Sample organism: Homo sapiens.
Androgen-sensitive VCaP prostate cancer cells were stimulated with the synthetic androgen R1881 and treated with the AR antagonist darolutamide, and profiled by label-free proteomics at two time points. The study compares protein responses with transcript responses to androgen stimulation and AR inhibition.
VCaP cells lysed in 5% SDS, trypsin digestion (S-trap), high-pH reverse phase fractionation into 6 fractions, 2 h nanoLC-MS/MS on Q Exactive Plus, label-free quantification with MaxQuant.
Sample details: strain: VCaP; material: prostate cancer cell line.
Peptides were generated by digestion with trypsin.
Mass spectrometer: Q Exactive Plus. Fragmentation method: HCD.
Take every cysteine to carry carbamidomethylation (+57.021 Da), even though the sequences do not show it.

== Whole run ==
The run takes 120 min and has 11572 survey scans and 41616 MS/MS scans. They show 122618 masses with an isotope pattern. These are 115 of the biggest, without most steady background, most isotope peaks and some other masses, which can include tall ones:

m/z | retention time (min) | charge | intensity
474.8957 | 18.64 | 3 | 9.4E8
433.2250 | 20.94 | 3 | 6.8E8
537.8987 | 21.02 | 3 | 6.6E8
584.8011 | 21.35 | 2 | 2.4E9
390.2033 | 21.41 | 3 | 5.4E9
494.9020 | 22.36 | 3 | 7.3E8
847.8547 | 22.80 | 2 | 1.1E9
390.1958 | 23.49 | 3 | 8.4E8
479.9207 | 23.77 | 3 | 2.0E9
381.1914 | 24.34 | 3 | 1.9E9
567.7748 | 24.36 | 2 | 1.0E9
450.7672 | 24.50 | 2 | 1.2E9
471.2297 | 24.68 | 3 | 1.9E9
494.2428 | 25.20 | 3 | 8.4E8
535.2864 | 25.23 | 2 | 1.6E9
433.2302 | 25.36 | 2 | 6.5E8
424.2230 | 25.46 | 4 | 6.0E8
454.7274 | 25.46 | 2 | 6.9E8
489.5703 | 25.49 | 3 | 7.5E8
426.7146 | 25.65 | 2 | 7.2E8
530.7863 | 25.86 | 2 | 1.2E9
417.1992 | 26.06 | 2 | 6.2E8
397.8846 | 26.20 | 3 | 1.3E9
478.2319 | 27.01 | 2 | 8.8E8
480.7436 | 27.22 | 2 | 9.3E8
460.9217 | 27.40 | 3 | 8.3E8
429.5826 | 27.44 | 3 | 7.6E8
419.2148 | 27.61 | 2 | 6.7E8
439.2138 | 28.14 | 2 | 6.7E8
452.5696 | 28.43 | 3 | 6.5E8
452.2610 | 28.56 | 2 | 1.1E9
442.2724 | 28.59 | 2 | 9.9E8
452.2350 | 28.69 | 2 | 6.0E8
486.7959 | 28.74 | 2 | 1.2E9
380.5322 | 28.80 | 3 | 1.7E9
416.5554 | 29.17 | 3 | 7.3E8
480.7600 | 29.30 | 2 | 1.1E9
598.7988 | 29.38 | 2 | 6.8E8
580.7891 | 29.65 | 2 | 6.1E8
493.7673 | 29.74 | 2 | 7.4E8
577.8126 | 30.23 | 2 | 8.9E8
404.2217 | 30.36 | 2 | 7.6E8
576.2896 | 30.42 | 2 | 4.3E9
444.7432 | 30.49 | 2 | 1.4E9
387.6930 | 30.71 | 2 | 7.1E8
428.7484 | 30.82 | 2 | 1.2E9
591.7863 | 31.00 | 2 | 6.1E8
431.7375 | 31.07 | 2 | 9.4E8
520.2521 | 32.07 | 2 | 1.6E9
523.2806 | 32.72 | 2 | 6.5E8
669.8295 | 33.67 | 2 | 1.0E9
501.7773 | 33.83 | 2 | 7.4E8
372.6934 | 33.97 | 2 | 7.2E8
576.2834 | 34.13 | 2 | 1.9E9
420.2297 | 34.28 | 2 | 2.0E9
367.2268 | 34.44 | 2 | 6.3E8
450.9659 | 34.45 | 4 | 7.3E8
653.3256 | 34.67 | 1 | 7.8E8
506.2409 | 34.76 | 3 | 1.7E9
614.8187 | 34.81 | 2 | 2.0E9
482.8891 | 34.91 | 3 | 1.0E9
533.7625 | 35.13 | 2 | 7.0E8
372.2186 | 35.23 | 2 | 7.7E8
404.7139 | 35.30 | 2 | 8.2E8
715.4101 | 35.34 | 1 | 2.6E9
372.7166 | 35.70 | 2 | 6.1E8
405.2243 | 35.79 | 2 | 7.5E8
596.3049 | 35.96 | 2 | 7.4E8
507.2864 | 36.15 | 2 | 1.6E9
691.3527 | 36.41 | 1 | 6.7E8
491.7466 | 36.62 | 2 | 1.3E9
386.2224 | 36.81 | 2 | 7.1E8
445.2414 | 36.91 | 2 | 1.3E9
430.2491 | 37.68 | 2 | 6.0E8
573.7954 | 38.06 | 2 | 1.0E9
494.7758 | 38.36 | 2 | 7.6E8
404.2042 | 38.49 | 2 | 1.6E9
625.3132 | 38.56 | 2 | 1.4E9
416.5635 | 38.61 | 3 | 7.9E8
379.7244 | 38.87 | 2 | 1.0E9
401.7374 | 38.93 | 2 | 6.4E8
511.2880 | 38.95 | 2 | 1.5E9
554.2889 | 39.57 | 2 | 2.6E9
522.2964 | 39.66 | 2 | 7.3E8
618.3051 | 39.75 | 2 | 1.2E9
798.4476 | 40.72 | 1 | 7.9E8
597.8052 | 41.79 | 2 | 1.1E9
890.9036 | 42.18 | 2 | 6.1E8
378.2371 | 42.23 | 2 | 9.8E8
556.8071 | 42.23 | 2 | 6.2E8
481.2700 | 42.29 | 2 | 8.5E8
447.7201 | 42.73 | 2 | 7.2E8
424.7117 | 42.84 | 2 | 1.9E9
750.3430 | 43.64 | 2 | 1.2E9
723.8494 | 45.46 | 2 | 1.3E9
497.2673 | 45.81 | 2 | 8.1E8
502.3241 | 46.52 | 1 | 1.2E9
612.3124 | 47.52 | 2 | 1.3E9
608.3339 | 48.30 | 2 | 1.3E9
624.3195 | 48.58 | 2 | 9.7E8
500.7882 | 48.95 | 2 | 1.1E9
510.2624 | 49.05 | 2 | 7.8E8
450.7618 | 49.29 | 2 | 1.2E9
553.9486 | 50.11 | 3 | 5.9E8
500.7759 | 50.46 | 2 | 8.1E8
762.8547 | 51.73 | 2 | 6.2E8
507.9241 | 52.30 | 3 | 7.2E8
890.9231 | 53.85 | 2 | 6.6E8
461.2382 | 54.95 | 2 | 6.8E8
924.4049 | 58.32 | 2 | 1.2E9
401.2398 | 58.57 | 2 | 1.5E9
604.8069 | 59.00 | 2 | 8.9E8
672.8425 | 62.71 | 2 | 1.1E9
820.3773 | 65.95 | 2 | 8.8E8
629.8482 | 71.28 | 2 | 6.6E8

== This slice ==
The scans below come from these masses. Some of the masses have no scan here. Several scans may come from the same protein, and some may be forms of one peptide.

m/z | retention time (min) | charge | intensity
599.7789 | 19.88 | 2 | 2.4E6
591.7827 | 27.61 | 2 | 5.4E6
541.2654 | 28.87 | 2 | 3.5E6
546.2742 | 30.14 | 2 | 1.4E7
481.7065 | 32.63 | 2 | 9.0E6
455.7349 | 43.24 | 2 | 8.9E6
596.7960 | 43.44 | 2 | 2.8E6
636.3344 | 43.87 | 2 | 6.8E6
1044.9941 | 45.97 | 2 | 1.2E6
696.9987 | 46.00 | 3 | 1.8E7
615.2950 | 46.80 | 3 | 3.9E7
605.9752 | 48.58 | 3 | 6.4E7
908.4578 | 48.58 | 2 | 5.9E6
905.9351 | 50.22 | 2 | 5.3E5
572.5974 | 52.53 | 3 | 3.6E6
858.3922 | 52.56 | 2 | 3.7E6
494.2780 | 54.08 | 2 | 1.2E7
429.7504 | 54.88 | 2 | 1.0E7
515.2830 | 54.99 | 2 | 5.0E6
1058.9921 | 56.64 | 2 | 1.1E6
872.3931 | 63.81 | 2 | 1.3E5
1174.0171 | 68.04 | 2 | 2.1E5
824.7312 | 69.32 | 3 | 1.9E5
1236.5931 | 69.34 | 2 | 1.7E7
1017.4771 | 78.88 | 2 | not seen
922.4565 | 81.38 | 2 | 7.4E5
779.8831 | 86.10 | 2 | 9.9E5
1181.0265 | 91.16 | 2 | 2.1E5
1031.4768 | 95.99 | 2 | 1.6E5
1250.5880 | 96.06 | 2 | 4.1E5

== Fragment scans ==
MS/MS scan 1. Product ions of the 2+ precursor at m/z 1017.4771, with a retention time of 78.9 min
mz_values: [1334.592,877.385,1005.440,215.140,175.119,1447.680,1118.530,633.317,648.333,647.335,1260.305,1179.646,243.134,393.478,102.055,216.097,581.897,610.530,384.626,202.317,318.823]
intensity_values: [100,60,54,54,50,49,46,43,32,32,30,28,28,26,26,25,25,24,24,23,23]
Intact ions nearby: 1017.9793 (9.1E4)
Marked peaks:
175.119	y1+
633.317	y5+
877.385	y7+
1005.440	y8+
1118.530	y9+
1334.592	y11+
1447.680	y12+
243.134	b2+
102.055	a1+
215.140	a2+
216.097	SQ internal
Assignment: ELESQISELQEDLESER
Reliability: near certain
Other possibilities: none close

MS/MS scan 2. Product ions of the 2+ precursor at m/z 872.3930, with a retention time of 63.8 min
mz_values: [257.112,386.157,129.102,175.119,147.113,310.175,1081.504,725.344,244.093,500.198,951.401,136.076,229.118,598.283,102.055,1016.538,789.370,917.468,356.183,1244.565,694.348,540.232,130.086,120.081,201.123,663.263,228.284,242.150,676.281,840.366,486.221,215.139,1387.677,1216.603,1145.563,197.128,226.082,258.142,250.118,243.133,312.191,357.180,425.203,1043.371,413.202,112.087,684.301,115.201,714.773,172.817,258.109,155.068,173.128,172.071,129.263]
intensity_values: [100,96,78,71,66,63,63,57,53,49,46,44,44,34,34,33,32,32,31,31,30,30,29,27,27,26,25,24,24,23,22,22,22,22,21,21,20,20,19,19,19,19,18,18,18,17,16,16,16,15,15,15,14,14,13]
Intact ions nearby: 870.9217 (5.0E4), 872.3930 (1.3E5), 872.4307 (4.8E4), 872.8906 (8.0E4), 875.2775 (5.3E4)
Marked peaks:
147.113	y1+
310.175	y2+
425.203	y3+
540.232	y4+
725.344	y6+
840.366	y7+
1081.504	y9+
1244.565	y10+
257.112	b2+
386.157	b3+
500.198	b4+
663.263	b5+
129.102	y1-H2O+
130.086	y1-NH3+
951.401	y8-NH3+
229.118	a2+
215.139	IE-CO internal
226.082	EN-H2O internal
242.150	IQ internal
243.133	IE internal
244.093	EN internal
102.055	immonium E
136.076	immonium Y
Assignment: [Formyl]-DIENYIQDGKDDYK
Reliability: very likely
Other possibilities: none close

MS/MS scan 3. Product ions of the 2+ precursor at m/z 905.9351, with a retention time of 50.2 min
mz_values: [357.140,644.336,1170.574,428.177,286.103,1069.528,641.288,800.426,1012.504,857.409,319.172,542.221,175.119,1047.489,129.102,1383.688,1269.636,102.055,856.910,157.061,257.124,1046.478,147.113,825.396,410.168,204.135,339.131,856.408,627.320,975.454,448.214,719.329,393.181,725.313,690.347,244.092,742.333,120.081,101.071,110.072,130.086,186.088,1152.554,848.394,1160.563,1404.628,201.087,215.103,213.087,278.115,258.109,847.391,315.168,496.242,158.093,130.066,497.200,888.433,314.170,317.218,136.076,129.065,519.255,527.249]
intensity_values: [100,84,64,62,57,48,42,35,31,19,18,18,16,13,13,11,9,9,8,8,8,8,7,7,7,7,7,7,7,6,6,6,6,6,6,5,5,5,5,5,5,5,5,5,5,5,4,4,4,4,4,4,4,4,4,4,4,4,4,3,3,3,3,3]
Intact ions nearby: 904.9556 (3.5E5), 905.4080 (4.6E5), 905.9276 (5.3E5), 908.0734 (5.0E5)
Marked peaks:
175.119	y1+
319.172	y3+
448.214	y4+
644.336	y6+
800.426	y8+
1012.504	y10+
1069.528	y11+
1170.574	y12+
1269.636	y13+
1383.688	y14+
157.061	b2+
286.103	b3+
357.140	b4+
428.177	b5+
542.221	b6+
641.288	b7+
742.333	b8+
158.093	y1-NH3+
1152.554	y12-H2O+
339.131	b4-H2O+
410.168	b5-H2O+
725.313	b8-NH3+
129.065	a2+
258.109	a3+
186.088	AN internal
201.087	AE internal
213.087	PD internal
257.124	AAN internal
315.168	NVT internal
102.055	immonium E
Assignment: [Formyl]-GAEAANVTGPDGVPVEGSR
Reliability: very likely
Other possibilities: none close

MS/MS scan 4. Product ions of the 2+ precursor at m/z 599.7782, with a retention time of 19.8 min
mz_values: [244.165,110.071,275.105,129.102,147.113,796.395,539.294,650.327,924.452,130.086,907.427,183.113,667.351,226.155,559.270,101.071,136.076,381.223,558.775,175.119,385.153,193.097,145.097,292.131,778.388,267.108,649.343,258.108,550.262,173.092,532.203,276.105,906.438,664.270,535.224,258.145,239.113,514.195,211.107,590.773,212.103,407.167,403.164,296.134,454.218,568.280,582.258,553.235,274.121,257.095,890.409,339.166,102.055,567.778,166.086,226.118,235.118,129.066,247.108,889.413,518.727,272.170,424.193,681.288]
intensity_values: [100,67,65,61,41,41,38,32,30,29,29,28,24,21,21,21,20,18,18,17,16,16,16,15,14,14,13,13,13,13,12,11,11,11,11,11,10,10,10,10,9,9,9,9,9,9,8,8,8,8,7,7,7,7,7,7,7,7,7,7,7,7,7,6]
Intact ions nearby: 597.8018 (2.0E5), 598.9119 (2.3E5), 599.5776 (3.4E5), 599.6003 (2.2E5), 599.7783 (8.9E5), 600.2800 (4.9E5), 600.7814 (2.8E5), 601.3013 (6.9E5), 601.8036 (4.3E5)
Marked peaks:
147.113	y1+
244.165	y2+
381.223	y3+
539.294	y5+
667.351	y6+
796.395	y7+
924.452	y8+
275.105	b2+
403.164	b3+
532.203	b4+
129.102	y1-H2O+
130.086	y1-NH3+
226.155	y2-H2O+
649.343	y6-H2O+
650.327	y6-NH3+
778.388	y7-H2O+
906.438	y8-H2O+
907.427	y8-NH3+
454.218	y8-NH3++
211.107	b2-CH4SO+
257.095	b2-H2O+
339.166	b3-CH4SO+
385.153	b3-H2O+
514.195	b4-H2O+
247.108	a2+
567.778	prec-CH4SO++
590.773	prec-H2O++
235.118	HP internal
239.113	TH internal
258.108	QE internal
296.134	GTH internal
424.193	QGTH internal
101.071	immonium Q
102.055	immonium E
110.071	immonium H
568.280	prec-CH4SO++ 13C
Assignment: [Formyl]-VM[Oxidation]QEQGTHPK
Reliability: very likely
Other possibilities: none close

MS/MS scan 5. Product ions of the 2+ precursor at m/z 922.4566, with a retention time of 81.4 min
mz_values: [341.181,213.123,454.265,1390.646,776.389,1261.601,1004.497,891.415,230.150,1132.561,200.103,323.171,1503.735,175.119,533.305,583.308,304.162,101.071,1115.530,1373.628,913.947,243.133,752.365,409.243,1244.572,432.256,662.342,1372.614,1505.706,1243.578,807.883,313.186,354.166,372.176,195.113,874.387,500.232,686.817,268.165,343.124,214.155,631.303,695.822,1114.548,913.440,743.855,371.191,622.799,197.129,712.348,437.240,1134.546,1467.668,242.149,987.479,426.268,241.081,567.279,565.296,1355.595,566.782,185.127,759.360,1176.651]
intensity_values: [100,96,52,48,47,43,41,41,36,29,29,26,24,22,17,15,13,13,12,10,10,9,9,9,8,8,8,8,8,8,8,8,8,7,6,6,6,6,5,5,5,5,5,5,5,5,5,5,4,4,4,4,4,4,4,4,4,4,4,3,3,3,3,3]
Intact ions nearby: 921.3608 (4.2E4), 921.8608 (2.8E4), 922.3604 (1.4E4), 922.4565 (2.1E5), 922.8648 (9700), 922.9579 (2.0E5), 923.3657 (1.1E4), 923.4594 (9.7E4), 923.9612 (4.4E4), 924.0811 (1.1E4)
Marked peaks:
175.119	y1+
304.162	y2+
432.256	y3+
533.305	y4+
662.342	y5+
776.389	y6+
891.415	y7+
1004.497	y8+
1132.561	y9+
566.782	y9++
1261.601	y10+
631.303	y10++
1390.646	y11+
695.822	y11++
1503.735	y12+
752.365	y12++
213.123	b2+
341.181	b3+
454.265	b4+
583.308	b5+
712.348	b6+
759.360	y6-NH3+
874.387	y7-NH3+
987.479	y8-NH3+
1114.548	y9-H2O+
1115.530	y9-NH3+
1243.578	y10-H2O+
1244.572	y10-NH3+
686.817	y11-H2O++
743.855	y12-NH3++
807.883	y13-NH3++
195.113	b2-H2O+
323.171	b3-H2O+
437.240	b4-NH3+
565.296	b5-H2O+
185.127	a2+
313.186	a3+
426.268	a4+
913.440	prec-H2O++
913.947	prec-NH3++
200.103	AQ internal
214.155	QL-CO internal
230.150	TK internal
242.149	QL internal
243.133	LE internal
354.166	LEE-H2O internal
371.191	QLE internal
372.176	LEE internal
500.232	QLEE internal
101.071	immonium Q
567.279	y9++ 13C
Assignment: [Formyl]-IAQLEEQLDNETKER
Reliability: very likely
Other possibilities: none close

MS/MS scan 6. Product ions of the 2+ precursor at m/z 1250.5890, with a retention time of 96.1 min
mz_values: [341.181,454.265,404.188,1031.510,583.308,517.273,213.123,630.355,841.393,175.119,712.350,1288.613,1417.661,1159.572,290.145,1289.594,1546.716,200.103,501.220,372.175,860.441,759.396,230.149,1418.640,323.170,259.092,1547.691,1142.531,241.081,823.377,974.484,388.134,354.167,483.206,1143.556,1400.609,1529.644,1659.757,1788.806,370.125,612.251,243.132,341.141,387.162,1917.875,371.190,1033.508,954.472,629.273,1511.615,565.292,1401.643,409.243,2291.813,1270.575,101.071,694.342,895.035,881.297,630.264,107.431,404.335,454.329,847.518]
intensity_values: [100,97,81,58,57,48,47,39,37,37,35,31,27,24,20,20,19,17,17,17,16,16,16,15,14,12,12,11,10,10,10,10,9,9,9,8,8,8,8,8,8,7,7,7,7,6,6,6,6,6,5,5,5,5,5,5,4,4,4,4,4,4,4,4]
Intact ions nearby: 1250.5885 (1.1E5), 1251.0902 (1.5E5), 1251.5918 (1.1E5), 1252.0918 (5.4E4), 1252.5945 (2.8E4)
Marked peaks:
175.119	y1+
290.145	y2+
404.188	y3+
517.273	y4+
630.355	y5+
759.396	y6+
860.441	y7+
974.484	y8+
1031.510	y9+
1159.572	y10+
1288.613	y11+
1417.661	y12+
1788.806	y15+
1917.875	y16+
213.123	b2+
341.181	b3+
454.265	b4+
583.308	b5+
712.350	b6+
841.393	b7+
954.472	b8+
387.162	y3-NH3+
1142.531	y10-NH3+
1400.609	y12-NH3+
323.170	b3-H2O+
565.292	b5-H2O+
694.342	b6-H2O+
823.377	b7-H2O+
200.103	AQ internal
241.081	EE-H2O internal
243.132	LE internal
259.092	EE internal
354.167	LEE-H2O internal
370.125	EEE-H2O internal
371.190	QLE internal
372.175	LEE internal
388.134	EEE internal
501.220	LEEE internal
101.071	immonium Q
Assignment: [Formyl]-IAQLEEELEEEQGNTELINDR
Reliability: very likely
Other possibilities: none close

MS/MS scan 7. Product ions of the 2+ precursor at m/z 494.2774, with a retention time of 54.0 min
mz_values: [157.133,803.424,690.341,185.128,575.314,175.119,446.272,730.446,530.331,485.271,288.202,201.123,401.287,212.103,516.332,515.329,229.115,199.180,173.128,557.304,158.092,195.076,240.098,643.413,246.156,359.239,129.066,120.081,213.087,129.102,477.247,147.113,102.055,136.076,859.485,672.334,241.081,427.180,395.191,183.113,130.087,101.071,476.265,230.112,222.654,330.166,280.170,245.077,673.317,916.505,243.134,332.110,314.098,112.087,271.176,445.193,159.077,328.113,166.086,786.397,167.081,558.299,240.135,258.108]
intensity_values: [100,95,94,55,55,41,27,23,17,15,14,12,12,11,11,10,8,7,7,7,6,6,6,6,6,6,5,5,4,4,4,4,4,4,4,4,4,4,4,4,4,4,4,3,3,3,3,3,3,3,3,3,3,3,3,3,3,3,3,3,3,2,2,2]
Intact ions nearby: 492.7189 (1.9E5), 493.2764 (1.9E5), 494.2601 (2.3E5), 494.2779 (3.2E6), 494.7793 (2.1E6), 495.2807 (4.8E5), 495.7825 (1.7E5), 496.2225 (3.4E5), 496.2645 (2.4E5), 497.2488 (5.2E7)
Marked peaks:
175.119	y1+
246.156	y2+
359.239	y3+
446.272	y4+
575.314	y5+
690.341	y6+
803.424	y7+
916.505	y8+
185.128	b2+
158.092	y1-NH3+
557.304	y5-H2O+
672.334	y6-H2O+
673.317	y6-NH3+
786.397	y7-NH3+
157.133	a2+
485.271	prec-H2O++
173.128	SL-CO internal
183.113	SL-H2O internal
201.123	SL internal
245.077	DE internal
314.098	DES-H2O internal
330.166	ESL internal
332.110	DES internal
445.193	LDES internal
102.055	immonium E
112.087	immonium R-NH3
Assignment: ALLDESLAR
Reliability: near certain
Other possibilities: none close

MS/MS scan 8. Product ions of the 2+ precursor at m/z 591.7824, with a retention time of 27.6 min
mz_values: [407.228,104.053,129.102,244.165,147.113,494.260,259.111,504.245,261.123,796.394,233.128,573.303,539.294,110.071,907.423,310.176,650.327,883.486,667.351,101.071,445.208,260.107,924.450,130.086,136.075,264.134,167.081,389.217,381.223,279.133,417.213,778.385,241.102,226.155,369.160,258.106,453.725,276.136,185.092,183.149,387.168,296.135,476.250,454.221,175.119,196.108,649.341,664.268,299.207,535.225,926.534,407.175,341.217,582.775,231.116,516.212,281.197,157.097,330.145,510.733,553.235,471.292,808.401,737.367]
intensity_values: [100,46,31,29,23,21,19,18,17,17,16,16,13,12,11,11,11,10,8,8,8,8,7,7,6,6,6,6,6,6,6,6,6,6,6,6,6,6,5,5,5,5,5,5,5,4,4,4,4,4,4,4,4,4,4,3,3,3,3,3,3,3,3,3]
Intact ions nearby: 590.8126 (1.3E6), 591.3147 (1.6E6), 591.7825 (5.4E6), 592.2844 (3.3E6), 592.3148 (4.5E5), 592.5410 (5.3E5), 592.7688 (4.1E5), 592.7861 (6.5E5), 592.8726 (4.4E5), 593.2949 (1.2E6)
Compared with scan 4, this peptide measures about 15.99 Da lighter. The peaks in common include scan 4's y1+, y2+, y3+, y5+, y6+, y7+ and y8+. Moved by the same mass: scan 4's b2+ to 259.111, b3+ to 387.168, b4+ to 516.212.
Marked peaks:
147.113	y1+
244.165	y2+
381.223	y3+
539.294	y5+
667.351	y6+
796.394	y7+
924.450	y8+
259.111	b2+
387.168	b3+
516.212	b4+
129.102	y1-H2O+
130.086	y1-NH3+
226.155	y2-H2O+
649.341	y6-H2O+
650.327	y6-NH3+
778.385	y7-H2O+
907.423	y8-NH3+
453.725	y8-H2O++
454.221	y8-NH3++
241.102	b2-H2O+
369.160	b3-H2O+
231.116	a2+
582.775	prec-H2O++
296.135	GTH internal
101.071	immonium Q
104.053	immonium M
110.071	immonium H
Assignment: [Formyl]-VMQEQGTHPK
Reliability: very likely
Other possibilities: none close

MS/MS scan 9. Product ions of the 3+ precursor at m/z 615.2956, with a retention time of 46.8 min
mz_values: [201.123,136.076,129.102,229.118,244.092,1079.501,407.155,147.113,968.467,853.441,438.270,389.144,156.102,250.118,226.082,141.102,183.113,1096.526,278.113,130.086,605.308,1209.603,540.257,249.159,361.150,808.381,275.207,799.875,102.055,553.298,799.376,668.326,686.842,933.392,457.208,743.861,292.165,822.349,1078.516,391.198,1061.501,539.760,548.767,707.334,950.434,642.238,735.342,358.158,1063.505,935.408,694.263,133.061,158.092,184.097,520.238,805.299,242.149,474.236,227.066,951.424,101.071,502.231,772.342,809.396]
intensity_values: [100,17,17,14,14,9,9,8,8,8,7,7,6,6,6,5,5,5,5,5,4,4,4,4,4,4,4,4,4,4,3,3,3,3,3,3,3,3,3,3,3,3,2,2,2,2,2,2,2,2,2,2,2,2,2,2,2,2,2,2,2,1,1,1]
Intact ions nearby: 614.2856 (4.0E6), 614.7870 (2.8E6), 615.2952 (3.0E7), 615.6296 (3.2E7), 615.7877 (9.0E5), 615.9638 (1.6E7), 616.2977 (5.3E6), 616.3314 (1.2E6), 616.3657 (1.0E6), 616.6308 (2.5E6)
Marked peaks:
147.113	y1+
275.207	y2+
438.270	y3+
553.298	y4+
668.326	y5+
853.441	y7+
968.467	y8+
1096.526	y9+
548.767	y9++
1209.603	y10+
605.308	y10++
686.842	y11++
743.861	y12++
808.381	y13++
229.118	b2+
358.158	b3+
129.102	y1-H2O+
130.086	y1-NH3+
1078.516	y9-H2O+
1079.501	y9-NH3+
539.760	y9-H2O++
540.257	y9-NH3++
735.342	y12-NH3++
799.376	y13-H2O++
799.875	y13-NH3++
201.123	a2+
226.082	EN-H2O internal
242.149	IQ internal
244.092	EN internal
250.118	NY-CO internal
278.113	NY internal
292.165	YK internal
389.144	ENY-H2O internal
391.198	NYI internal
407.155	ENY internal
520.238	IENY internal
101.071	immonium Q
102.055	immonium E
136.076	immonium Y
Assignment: DIENYIQDGKDDYKK
Reliability: near certain
Other possibilities: none close

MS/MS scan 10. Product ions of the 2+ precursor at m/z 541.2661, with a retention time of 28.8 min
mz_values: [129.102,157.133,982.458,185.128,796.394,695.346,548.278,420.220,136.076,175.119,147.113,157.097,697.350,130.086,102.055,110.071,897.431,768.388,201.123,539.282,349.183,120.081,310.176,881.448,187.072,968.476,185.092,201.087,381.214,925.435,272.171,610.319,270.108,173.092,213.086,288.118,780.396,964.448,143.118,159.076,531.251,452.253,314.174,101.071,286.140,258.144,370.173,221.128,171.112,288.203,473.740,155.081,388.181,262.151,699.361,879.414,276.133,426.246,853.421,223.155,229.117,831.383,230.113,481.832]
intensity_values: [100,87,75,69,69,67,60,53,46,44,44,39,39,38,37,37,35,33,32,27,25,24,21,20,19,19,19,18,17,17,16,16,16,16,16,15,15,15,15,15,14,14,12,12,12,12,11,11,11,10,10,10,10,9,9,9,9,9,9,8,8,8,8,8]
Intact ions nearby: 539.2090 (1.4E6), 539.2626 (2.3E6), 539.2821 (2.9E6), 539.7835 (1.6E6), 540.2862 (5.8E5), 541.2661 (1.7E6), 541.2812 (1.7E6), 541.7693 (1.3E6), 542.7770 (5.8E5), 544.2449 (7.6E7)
Marked peaks:
175.119	y1+
262.151	y2+
349.183	y3+
420.220	y4+
548.278	y5+
695.346	y6+
796.394	y7+
925.435	y8+
982.458	y9+
157.097	b2+
286.140	b3+
531.251	y5-NH3+
964.448	y9-H2O+
129.102	a2+
258.144	a3+
270.108	GET-H2O internal
288.118	GET internal
101.071	immonium Q
102.055	immonium E
120.081	immonium F
Assignment: VGETFQASSR
Reliability: near certain
Other possibilities: none close

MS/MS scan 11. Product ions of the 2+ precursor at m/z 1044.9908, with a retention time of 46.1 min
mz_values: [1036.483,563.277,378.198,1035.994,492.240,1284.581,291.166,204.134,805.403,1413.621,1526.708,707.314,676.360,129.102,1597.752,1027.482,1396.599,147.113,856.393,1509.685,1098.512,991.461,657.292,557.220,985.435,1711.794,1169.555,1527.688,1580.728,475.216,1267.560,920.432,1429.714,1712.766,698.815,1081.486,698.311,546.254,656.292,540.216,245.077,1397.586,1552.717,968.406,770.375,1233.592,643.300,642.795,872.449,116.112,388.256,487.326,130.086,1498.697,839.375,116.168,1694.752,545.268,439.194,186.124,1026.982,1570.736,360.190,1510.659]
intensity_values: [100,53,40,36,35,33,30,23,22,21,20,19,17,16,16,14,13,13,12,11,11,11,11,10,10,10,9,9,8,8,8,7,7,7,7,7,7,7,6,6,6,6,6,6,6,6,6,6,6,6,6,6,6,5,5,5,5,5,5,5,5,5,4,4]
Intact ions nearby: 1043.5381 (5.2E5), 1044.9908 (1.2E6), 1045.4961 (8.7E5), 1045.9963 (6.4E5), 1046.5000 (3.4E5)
Marked peaks:
147.113	y1+
204.134	y2+
291.166	y3+
378.198	y4+
492.240	y5+
563.277	y6+
676.360	y7+
805.403	y8+
920.432	y9+
991.461	y10+
1233.592	y12+
856.393	b7+
985.435	b8+
1098.512	b9+
1169.555	b10+
1284.581	b11+
642.795	b11++
1413.621	b12+
707.314	b12++
1526.708	b13+
1597.752	b14+
1711.794	b15+
129.102	y1-H2O+
130.086	y1-NH3+
186.124	y2-H2O+
360.190	y4-H2O+
475.216	y5-NH3+
545.268	y6-H2O+
546.254	y6-NH3+
439.194	b4-NH3+
968.406	b8-NH3+
1081.486	b9-NH3+
1267.560	b11-NH3+
1396.599	b12-NH3+
698.311	b12-H2O++
1509.685	b13-NH3+
1580.728	b14-NH3+
1694.752	b15-NH3+
1035.994	prec-H2O++
1036.483	prec-NH3++
245.077	DE internal
643.300	b11++ 13C
698.815	b12-H2O++ 13C
Assignment: QAQQERDELADEIANSSGK
Reliability: near certain
Other possibilities: none close

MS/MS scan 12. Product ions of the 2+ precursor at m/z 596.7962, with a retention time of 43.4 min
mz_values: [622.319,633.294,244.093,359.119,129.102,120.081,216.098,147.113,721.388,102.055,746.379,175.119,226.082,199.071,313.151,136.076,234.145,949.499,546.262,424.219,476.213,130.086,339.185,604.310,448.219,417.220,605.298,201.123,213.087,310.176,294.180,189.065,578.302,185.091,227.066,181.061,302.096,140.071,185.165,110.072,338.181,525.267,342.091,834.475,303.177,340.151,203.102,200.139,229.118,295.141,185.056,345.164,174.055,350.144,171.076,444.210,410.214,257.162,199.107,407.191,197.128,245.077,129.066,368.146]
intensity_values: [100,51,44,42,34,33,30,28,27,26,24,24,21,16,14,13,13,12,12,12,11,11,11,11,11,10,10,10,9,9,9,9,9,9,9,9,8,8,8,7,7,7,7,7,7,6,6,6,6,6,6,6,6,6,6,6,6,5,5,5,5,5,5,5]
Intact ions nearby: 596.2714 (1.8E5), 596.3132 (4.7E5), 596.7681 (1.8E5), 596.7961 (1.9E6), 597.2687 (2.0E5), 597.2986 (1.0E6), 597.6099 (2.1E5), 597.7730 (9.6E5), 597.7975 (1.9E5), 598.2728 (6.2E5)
Marked peaks:
147.113	y1+
310.176	y2+
424.219	y3+
525.267	y4+
622.319	y5+
721.388	y6+
834.475	y7+
949.499	y8+
244.093	b2+
359.119	b3+
129.102	y1-H2O+
130.086	y1-NH3+
407.191	y3-NH3+
604.310	y5-H2O+
605.298	y5-NH3+
226.082	b2-H2O+
227.066	b2-NH3+
342.091	b3-NH3+
216.098	a2+
197.128	VP internal
199.107	PT internal
201.123	DI-CO internal
229.118	DI internal
245.077	ED internal
295.141	PTN-H2O internal
313.151	PTN internal
476.213	PTNY internal
102.055	immonium E
136.076	immonium Y
Assignment: NEDIVPTNYK
Reliability: near certain
Other possibilities: none close

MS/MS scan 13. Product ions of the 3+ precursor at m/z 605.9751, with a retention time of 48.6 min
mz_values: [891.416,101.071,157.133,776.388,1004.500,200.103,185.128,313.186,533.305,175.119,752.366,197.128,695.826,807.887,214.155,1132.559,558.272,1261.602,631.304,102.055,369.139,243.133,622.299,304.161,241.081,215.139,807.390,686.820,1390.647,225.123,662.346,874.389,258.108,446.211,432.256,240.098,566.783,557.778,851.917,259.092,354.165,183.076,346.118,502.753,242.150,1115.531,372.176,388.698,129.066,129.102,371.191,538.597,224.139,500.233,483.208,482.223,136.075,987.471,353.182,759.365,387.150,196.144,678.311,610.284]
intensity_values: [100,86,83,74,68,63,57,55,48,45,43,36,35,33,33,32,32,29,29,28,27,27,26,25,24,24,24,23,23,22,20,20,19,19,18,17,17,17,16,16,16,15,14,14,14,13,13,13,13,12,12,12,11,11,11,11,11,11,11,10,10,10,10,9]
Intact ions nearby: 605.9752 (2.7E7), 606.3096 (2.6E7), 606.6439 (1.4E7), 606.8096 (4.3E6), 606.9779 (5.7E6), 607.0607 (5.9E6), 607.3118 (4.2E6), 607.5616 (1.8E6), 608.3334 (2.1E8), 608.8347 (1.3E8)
Against scan 5, the neutral mass is about 28.00 Da lighter. The peaks in common include scan 5's y8+, y9+, y9++, y10+, y10++, y11+, y11++ and y12++. Shifted by that mass: that scan's b2+ to 185.128, b3+ to 313.186.
Marked peaks:
175.119	y1+
304.161	y2+
432.256	y3+
533.305	y4+
662.346	y5+
776.388	y6+
388.698	y6++
891.416	y7+
446.211	y7++
1004.500	y8+
502.753	y8++
1132.559	y9+
566.783	y9++
1261.602	y10+
631.304	y10++
1390.647	y11+
695.826	y11++
752.366	y12++
851.917	y14++
185.128	b2+
313.186	b3+
759.365	y6-NH3+
874.389	y7-NH3+
987.471	y8-NH3+
1115.531	y9-NH3+
557.778	y9-H2O++
558.272	y9-NH3++
622.299	y10-H2O++
686.820	y11-H2O++
807.390	y13-H2O++
807.887	y13-NH3++
157.133	a2+
200.103	AQ internal
214.155	QL-CO internal
215.139	LE-CO internal
225.123	LE-H2O internal
240.098	EQ-H2O internal
241.081	EE-H2O internal
242.150	QL internal
243.133	LE internal
258.108	EQ internal
259.092	EE internal
353.182	QLE-H2O internal
354.165	LEE-H2O internal
369.139	EEQ-H2O internal
371.191	QLE internal
372.176	LEE internal
387.150	EEQ internal
500.233	QLEE internal
101.071	immonium Q
102.055	immonium E
Assignment: IAQLEEQLDNETKER
Reliability: near certain
Other possibilities: none close

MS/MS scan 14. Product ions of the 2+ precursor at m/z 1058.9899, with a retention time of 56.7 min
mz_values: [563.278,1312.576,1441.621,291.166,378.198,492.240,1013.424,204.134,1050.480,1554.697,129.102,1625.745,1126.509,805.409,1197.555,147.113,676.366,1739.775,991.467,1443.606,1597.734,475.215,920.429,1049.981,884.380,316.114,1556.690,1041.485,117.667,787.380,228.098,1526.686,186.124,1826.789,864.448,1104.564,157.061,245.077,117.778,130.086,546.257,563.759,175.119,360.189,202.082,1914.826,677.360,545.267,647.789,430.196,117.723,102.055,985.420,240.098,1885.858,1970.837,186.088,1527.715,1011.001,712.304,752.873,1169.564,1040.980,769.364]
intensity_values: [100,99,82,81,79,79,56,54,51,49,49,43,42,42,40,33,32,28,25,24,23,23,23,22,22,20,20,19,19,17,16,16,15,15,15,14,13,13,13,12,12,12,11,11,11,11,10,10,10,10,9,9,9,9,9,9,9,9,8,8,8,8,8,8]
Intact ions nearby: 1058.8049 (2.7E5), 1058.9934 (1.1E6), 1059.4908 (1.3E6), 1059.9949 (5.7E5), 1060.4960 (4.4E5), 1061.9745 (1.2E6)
Relative to scan 11, the neutral mass is about 28.00 Da heavier. Recurring here: that scan's y3+, y4+, y5+, y6+, y7+, y8+, y9+ and y10+. Moved by the same mass: scan 11's b7+ to 884.380, b8+ to 1013.424, b9+ to 1126.509, b10+ to 1197.555, b11+ to 1312.576.
Marked peaks:
147.113	y1+
204.134	y2+
291.166	y3+
378.198	y4+
492.240	y5+
563.278	y6+
676.366	y7+
805.409	y8+
920.429	y9+
991.467	y10+
1104.564	y11+
752.873	y14++
157.061	b1+
228.098	b2+
769.364	b6+
884.380	b7+
1013.424	b8+
1126.509	b9+
563.759	b9++
1197.555	b10+
1312.576	b11+
1441.621	b12+
1554.697	b13+
1625.745	b14+
1739.775	b15+
1826.789	b16+
1970.837	b18+
129.102	y1-H2O+
130.086	y1-NH3+
186.124	y2-H2O+
360.189	y4-H2O+
475.215	y5-NH3+
545.267	y6-H2O+
546.257	y6-NH3+
787.380	y8-H2O+
647.789	b11-H2O++
712.304	b12-H2O++
1597.734	a14+
1049.981	prec-H2O++
1050.480	prec-NH3++
186.088	AN internal
202.082	NS internal
245.077	DE internal
316.114	ADE internal
102.055	immonium E
Assignment: [Formyl]-QAQQERDELADEIANSSGK
Reliability: very likely
Other possibilities: none close

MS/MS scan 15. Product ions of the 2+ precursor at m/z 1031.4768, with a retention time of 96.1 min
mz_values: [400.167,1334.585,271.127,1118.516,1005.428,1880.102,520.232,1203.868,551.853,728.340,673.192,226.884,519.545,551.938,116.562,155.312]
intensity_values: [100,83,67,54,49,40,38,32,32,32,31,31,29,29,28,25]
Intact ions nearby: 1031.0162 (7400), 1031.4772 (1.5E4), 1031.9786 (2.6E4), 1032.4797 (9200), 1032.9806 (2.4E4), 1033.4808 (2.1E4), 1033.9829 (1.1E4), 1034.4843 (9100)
Marked peaks:
520.232	y4+
1005.428	y8+
1118.516	y9+
1334.585	y11+
271.127	b2+
400.167	b3+
728.340	b6+
Assignment: [Formyl]-ELESQISELQEDLESER
Reliability: toss-up
Other possibilities: none close

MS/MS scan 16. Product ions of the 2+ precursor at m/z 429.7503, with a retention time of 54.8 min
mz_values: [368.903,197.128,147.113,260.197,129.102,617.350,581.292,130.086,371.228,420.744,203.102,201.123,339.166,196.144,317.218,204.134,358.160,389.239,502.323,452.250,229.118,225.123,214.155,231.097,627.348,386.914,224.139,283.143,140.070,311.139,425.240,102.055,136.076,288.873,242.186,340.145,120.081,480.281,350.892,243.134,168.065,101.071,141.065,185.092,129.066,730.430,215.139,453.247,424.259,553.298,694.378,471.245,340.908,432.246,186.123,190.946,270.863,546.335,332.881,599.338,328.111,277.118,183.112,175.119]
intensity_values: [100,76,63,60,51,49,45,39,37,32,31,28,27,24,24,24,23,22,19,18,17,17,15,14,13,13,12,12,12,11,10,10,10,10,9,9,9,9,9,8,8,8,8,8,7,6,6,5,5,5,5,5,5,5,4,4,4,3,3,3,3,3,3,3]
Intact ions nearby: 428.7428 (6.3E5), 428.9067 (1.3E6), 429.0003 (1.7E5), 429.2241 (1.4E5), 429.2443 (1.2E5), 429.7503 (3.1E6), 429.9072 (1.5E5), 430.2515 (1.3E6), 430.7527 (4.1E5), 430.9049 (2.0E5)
Marked peaks:
147.113	y1+
260.197	y2+
389.239	y3+
502.323	y4+
617.350	y5+
730.430	y6+
129.102	y1-H2O+
130.086	y1-NH3+
242.186	y2-H2O+
371.228	y3-H2O+
599.338	y5-H2O+
224.139	b2-H2O+
225.123	b2-NH3+
339.166	b3-H2O+
452.250	b4-H2O+
581.292	b5-H2O+
694.378	b6-H2O+
101.071	a1+
214.155	a2+
420.744	prec-H2O++
201.123	LD-CO internal
215.139	IE-CO internal
229.118	LD internal
243.134	IE internal
358.160	DIE internal
471.245	LDIE internal
102.055	immonium E
Assignment: QLDIELK
Reliability: toss-up
Other possibilities: QLDLELK (toss-up)

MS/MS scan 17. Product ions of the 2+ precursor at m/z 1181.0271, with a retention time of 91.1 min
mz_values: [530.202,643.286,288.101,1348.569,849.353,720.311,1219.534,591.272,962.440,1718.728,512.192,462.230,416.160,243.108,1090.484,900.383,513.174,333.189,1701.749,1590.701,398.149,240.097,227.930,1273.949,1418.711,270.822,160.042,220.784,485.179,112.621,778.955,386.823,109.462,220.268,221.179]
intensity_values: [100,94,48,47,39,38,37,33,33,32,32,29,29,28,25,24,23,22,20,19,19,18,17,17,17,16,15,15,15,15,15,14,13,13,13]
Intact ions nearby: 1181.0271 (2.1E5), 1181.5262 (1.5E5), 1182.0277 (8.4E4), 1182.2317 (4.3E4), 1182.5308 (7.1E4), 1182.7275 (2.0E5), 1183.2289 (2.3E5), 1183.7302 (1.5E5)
Marked peaks:
333.189	y3+
462.230	y4+
591.272	y5+
720.311	y6+
849.353	y7+
962.440	y8+
1090.484	y9+
1219.534	y10+
1348.569	y11+
1590.701	y13+
160.042	b1+
288.101	b2+
416.160	b3+
530.202	b4+
643.286	b5+
900.383	b7+
1701.749	y14-NH3+
398.149	b3-H2O+
512.192	b4-H2O+
513.174	b4-NH3+
243.108	QN internal
Assignment: [Formyl]-MQQNIQELEEQLEEEESAR
Reliability: very likely
Other possibilities: none close

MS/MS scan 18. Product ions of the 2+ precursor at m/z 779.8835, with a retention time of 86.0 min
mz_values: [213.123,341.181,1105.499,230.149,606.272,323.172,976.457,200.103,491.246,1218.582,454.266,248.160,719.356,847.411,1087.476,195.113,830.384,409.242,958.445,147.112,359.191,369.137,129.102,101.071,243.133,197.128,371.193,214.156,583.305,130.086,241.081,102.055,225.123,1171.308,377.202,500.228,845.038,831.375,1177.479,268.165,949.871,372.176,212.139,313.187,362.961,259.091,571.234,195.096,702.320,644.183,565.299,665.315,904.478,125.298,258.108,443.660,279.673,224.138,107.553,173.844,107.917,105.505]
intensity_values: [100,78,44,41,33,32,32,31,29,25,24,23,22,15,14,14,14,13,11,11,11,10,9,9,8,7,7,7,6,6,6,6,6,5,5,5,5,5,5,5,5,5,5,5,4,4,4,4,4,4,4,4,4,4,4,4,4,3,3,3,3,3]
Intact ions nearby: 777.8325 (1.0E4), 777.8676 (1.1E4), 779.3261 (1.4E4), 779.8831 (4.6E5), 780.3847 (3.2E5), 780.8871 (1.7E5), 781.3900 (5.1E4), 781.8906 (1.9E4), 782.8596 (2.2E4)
Compared with scan 5, the neutral mass is about 285.15 Da lighter. Recurring here: scan 5's b2+, b3+, b4+ and b5+. Moved by the same mass: that scan's y3+ to 147.112 (y1+ here), y4+ to 248.160 (y2+ here), y5+ to 377.202 (y3+ here), y6+ to 491.246 (y4+ here), y7+ to 606.272 (y5+ here).
Marked peaks:
147.112	y1+
248.160	y2+
377.202	y3+
491.246	y4+
606.272	y5+
719.356	y6+
847.411	y7+
976.457	y8+
1105.499	y9+
1218.582	y10+
213.123	b2+
341.181	b3+
454.266	b4+
583.305	b5+
129.102	y1-H2O+
130.086	y1-NH3+
230.149	y2-H2O+
359.191	y3-H2O+
830.384	y7-NH3+
958.445	y8-H2O+
665.315	y11-NH3++
195.113	b2-H2O+
323.172	b3-H2O+
565.299	b5-H2O+
313.187	a3+
200.103	AQ internal
225.123	LE-H2O internal
241.081	EE-H2O internal
243.133	LE internal
258.108	EQ internal
259.091	EE internal
371.193	QLE internal
372.176	LEE internal
101.071	immonium Q
102.055	immonium E
Assignment: [Formyl]-IAQLEEQLDNETK
Reliability: very likely
Other possibilities: none close

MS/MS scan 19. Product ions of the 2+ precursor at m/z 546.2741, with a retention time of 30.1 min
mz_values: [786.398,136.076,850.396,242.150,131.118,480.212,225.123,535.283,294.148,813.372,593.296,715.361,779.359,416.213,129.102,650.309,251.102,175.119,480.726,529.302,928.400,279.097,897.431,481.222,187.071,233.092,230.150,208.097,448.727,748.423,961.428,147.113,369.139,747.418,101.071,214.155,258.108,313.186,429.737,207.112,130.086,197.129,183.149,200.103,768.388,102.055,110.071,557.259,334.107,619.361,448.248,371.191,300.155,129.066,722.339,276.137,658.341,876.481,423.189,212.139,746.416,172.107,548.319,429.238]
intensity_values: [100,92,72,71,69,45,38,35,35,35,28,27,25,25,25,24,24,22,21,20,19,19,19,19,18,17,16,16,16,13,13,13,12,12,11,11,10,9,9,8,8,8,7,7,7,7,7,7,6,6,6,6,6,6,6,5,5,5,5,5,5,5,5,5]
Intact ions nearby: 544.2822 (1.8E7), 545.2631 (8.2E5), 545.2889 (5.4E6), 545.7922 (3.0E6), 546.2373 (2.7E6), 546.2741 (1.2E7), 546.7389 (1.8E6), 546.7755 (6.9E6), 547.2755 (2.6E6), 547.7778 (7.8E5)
Marked peaks:
147.113	y1+
294.148	y2+
423.189	y3+
480.212	y4+
593.296	y5+
722.339	y6+
779.359	y7+
850.396	y8+
242.150	b2+
313.186	b3+
129.102	y1-H2O+
130.086	y1-NH3+
230.150	y2-CH4SO+
276.137	y2-H2O+
416.213	y4-CH4SO+
658.341	y6-CH4SO+
715.361	y7-CH4SO+
786.398	y8-CH4SO+
961.428	y9-NH3+
480.726	y9-H2O++
481.222	y9-NH3++
225.123	b2-NH3+
928.400	b9-NH3+
214.155	a2+
258.108	AGE internal
300.155	GEI internal
334.107	GEM[Oxidation] internal
371.191	AGEI internal
101.071	immonium Q
102.055	immonium E
Assignment: IQAGEIGEM[Oxidation]K
Reliability: near certain
Other possibilities: none close

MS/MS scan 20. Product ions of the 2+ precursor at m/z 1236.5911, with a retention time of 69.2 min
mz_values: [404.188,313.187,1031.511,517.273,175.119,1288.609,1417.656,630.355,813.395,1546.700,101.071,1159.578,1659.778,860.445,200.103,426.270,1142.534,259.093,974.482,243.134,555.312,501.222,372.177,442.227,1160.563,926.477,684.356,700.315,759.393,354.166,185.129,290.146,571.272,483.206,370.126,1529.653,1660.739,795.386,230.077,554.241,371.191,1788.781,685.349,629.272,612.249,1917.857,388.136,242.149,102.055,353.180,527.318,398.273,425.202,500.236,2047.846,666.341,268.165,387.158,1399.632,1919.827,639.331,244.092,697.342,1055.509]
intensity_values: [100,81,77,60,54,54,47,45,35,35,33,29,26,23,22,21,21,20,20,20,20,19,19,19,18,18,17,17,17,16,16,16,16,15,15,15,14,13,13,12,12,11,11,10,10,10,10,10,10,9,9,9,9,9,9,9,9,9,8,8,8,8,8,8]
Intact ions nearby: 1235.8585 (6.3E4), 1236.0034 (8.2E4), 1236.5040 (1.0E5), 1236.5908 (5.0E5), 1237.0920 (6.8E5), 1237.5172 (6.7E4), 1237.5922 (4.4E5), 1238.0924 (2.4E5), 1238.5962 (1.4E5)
Against scan 6, the neutral mass is about 28.00 Da lighter. Shared peaks include scan 6's y6+, y7+, y8+, y9+, y10+, y11+, y12+ and y16+. Moved by the same mass: scan 6's b2+ to 185.129, b3+ to 313.187, b4+ to 426.270, b5+ to 555.312, b6+ to 684.356.
Marked peaks:
175.119	y1+
290.146	y2+
404.188	y3+
517.273	y4+
630.355	y5+
759.393	y6+
860.445	y7+
974.482	y8+
1031.511	y9+
1159.578	y10+
1288.609	y11+
1417.656	y12+
1546.700	y13+
1659.778	y14+
1917.857	y16+
185.129	b2+
313.187	b3+
426.270	b4+
555.312	b5+
684.356	b6+
813.395	b7+
926.477	b8+
1055.509	b9+
387.158	y3-NH3+
1142.534	y10-NH3+
1399.632	y12-H2O+
700.315	y12-H2O++
1529.653	y13-NH3+
666.341	b6-H2O+
795.386	b7-H2O+
398.273	a4+
527.318	a5+
200.103	AQ internal
230.077	ND internal
242.149	QL internal
243.134	LE internal
259.093	EE internal
353.180	QLE-H2O internal
354.166	LEE-H2O internal
370.126	EEE-H2O internal
371.191	QLE internal
372.177	LEE internal
388.136	EEE internal
442.227	AQLE internal
500.236	QLEE internal
501.222	LEEE internal
101.071	immonium Q
102.055	immonium E
Assignment: IAQLEEELEEEQGNTELINDR
Reliability: near certain
Other possibilities: none close

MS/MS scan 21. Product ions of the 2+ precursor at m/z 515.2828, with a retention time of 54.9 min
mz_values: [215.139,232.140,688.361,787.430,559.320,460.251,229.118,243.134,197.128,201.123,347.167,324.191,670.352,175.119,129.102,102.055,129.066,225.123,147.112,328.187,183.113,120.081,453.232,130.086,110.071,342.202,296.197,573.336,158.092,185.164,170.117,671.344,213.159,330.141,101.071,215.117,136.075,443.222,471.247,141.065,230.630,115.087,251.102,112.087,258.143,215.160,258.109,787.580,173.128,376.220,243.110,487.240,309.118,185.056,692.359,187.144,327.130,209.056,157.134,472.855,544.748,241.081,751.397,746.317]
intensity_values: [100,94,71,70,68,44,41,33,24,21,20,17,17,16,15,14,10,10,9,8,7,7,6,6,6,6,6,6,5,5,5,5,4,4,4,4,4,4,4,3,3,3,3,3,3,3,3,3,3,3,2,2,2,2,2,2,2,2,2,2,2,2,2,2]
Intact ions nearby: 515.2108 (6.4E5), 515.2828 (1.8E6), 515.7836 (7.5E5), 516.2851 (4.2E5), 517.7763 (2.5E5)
Marked peaks:
175.119	y1+
232.140	y2+
347.167	y3+
460.251	y4+
230.630	y4++
559.320	y5+
688.361	y6+
787.430	y7+
243.134	b2+
342.202	b3+
471.247	b4+
158.092	y1-NH3+
330.141	y3-NH3+
443.222	y4-NH3+
670.352	y6-H2O+
225.123	b2-H2O+
324.191	b3-H2O+
453.232	b4-H2O+
102.055	a1+
215.139	a2+
185.164	IV-CO internal
201.123	VE-CO internal
213.159	IV internal
229.118	VE internal
328.187	VEV internal
112.087	immonium R-NH3
Assignment: EIVEVLDGR
Reliability: near certain
Other possibilities: none close

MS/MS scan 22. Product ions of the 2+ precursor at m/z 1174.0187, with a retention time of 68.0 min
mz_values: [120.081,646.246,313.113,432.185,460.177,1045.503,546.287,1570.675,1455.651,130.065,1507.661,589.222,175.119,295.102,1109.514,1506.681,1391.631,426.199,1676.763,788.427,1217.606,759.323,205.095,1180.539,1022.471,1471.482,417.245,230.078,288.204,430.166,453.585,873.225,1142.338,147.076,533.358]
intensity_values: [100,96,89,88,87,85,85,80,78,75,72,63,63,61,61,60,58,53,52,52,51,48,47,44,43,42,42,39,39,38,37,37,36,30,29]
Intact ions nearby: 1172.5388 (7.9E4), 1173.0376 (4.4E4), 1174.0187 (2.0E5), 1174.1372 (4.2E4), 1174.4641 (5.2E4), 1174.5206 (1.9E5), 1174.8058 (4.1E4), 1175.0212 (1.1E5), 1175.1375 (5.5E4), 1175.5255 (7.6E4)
Marked peaks:
175.119	y1+
288.204	y2+
417.245	y3+
546.287	y4+
788.427	y6+
1022.471	y8+
1109.514	y9+
1180.539	y10+
1455.651	y13+
1570.675	y14+
1217.606	y11-CH4SO+
1506.681	y14-CH4SO+
313.113	b4-H2O+
460.177	b5-H2O+
589.222	b6-H2O+
646.246	b7-H2O+
759.323	b8-H2O+
205.095	GF internal
120.081	immonium F
Assignment: EGSGFEGLDSSTASSM[Oxidation]ELEELR
Reliability: very likely
Other possibilities: none close

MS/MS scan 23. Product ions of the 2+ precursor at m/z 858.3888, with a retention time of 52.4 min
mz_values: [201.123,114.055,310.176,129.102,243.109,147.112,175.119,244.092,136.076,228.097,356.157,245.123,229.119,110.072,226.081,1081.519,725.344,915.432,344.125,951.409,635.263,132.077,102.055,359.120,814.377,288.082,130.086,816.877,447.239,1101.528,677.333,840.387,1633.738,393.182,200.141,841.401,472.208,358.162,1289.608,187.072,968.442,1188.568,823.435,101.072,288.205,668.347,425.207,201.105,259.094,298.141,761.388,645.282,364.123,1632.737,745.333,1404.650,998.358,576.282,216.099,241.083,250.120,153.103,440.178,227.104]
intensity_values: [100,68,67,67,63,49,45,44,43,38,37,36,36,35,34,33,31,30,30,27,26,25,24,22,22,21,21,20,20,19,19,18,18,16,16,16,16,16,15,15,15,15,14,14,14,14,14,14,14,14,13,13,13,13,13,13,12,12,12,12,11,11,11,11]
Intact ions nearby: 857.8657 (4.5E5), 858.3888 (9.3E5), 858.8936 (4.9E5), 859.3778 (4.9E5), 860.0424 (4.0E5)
Compared with scan 2, the neutral mass is about 28.01 Da lighter. Recurring here: that scan's y1+, y2+, y3+, y6+ and y9+. Moved by the same mass: that scan's b5+ to 635.263.
Marked peaks:
147.112	y1+
310.176	y2+
425.207	y3+
725.344	y6+
840.387	y7+
968.442	y8+
1081.519	y9+
229.119	b2+
358.162	b3+
472.208	b4+
635.263	b5+
129.102	y1-H2O+
130.086	y1-NH3+
951.409	y8-NH3+
201.123	a2+
101.072	immonium Q
102.055	immonium E
136.076	immonium Y
Assignment: DIENYIQDGKDDYK
Reliability: near certain
Other possibilities: none close

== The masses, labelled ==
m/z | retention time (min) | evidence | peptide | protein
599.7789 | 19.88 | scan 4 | [Formyl]-VM[Oxidation]QEQGTHPK | MYH9
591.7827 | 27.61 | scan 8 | [Formyl]-VMQEQGTHPK | MYH9
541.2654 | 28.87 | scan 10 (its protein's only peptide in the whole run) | VGETFQASSR | SMAD9 (rests on one peptide)
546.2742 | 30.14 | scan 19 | IQAGEIGEM[Oxidation]K | YBX3
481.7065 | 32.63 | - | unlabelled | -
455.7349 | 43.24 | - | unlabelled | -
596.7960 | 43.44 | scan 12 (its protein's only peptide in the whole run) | NEDIVPTNYK | SLC25A17 (rests on one peptide)
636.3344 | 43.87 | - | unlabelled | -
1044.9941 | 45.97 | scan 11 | QAQQERDELADEIANSSGK | MYH9
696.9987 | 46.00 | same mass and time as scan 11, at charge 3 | QAQQERDELADEIANSSGK | MYH9
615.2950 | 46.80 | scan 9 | DIENYIQDGKDDYKK | RAD50
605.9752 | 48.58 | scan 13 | IAQLEEQLDNETKER | MYH9
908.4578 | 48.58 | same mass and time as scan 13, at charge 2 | IAQLEEQLDNETKER | MYH9
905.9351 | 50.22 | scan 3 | [Formyl]-GAEAANVTGPDGVPVEGSR | YBX3
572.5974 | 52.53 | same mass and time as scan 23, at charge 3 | DIENYIQDGKDDYK | RAD50
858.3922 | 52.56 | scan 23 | DIENYIQDGKDDYK | RAD50
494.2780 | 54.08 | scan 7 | ALLDESLAR | INTS12
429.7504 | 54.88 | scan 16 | QLDIELK (I or L uncertain) | PKN2 (or a close relative)
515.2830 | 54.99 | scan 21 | EIVEVLDGR | CC2D1B
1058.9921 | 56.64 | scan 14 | [Formyl]-QAQQERDELADEIANSSGK | MYH9
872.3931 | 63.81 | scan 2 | [Formyl]-DIENYIQDGKDDYK | RAD50
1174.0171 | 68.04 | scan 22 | EGSGFEGLDSSTASSM[Oxidation]ELEELR | GOLGA5
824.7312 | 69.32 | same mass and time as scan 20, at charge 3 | IAQLEEELEEEQGNTELINDR | MYH9
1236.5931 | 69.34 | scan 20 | IAQLEEELEEEQGNTELINDR | MYH9
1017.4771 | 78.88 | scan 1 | ELESQISELQEDLESER | MYH9
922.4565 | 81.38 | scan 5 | [Formyl]-IAQLEEQLDNETKER | MYH9
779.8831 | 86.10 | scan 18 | [Formyl]-IAQLEEQLDNETK | MYH9
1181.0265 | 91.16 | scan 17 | [Formyl]-MQQNIQELEEQLEEEESAR | MYH9
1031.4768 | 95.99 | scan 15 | [Formyl]-ELESQISELQEDLESER (only a guess) | MYH9, if the peptide is right
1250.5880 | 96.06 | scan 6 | [Formyl]-IAQLEEELEEEQGNTELINDR | MYH9

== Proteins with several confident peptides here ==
- Scans 1, 4, 5, 6, 8, 11, 13, 14, 17, 18 and 20: 7 peptides of Myosin-9 (MYH9, P35579). These scans cover residues 546-555, 941-959, 1108-1124, 1698-1716, 1731-1751 and 1816-1830 of its 1960 residues. Scan 15 may belong here too.
- Scans 2, 9 and 23: 2 peptides of DNA repair protein RAD50 (RAD50, Q92878). These scans cover residues 960-974 of its 1312 residues.
- Scans 3 and 19: 2 peptides of Y-box-binding protein 3 (YBX3, P16989). These scans cover residues 151-169 and 259-268 of its 372 residues.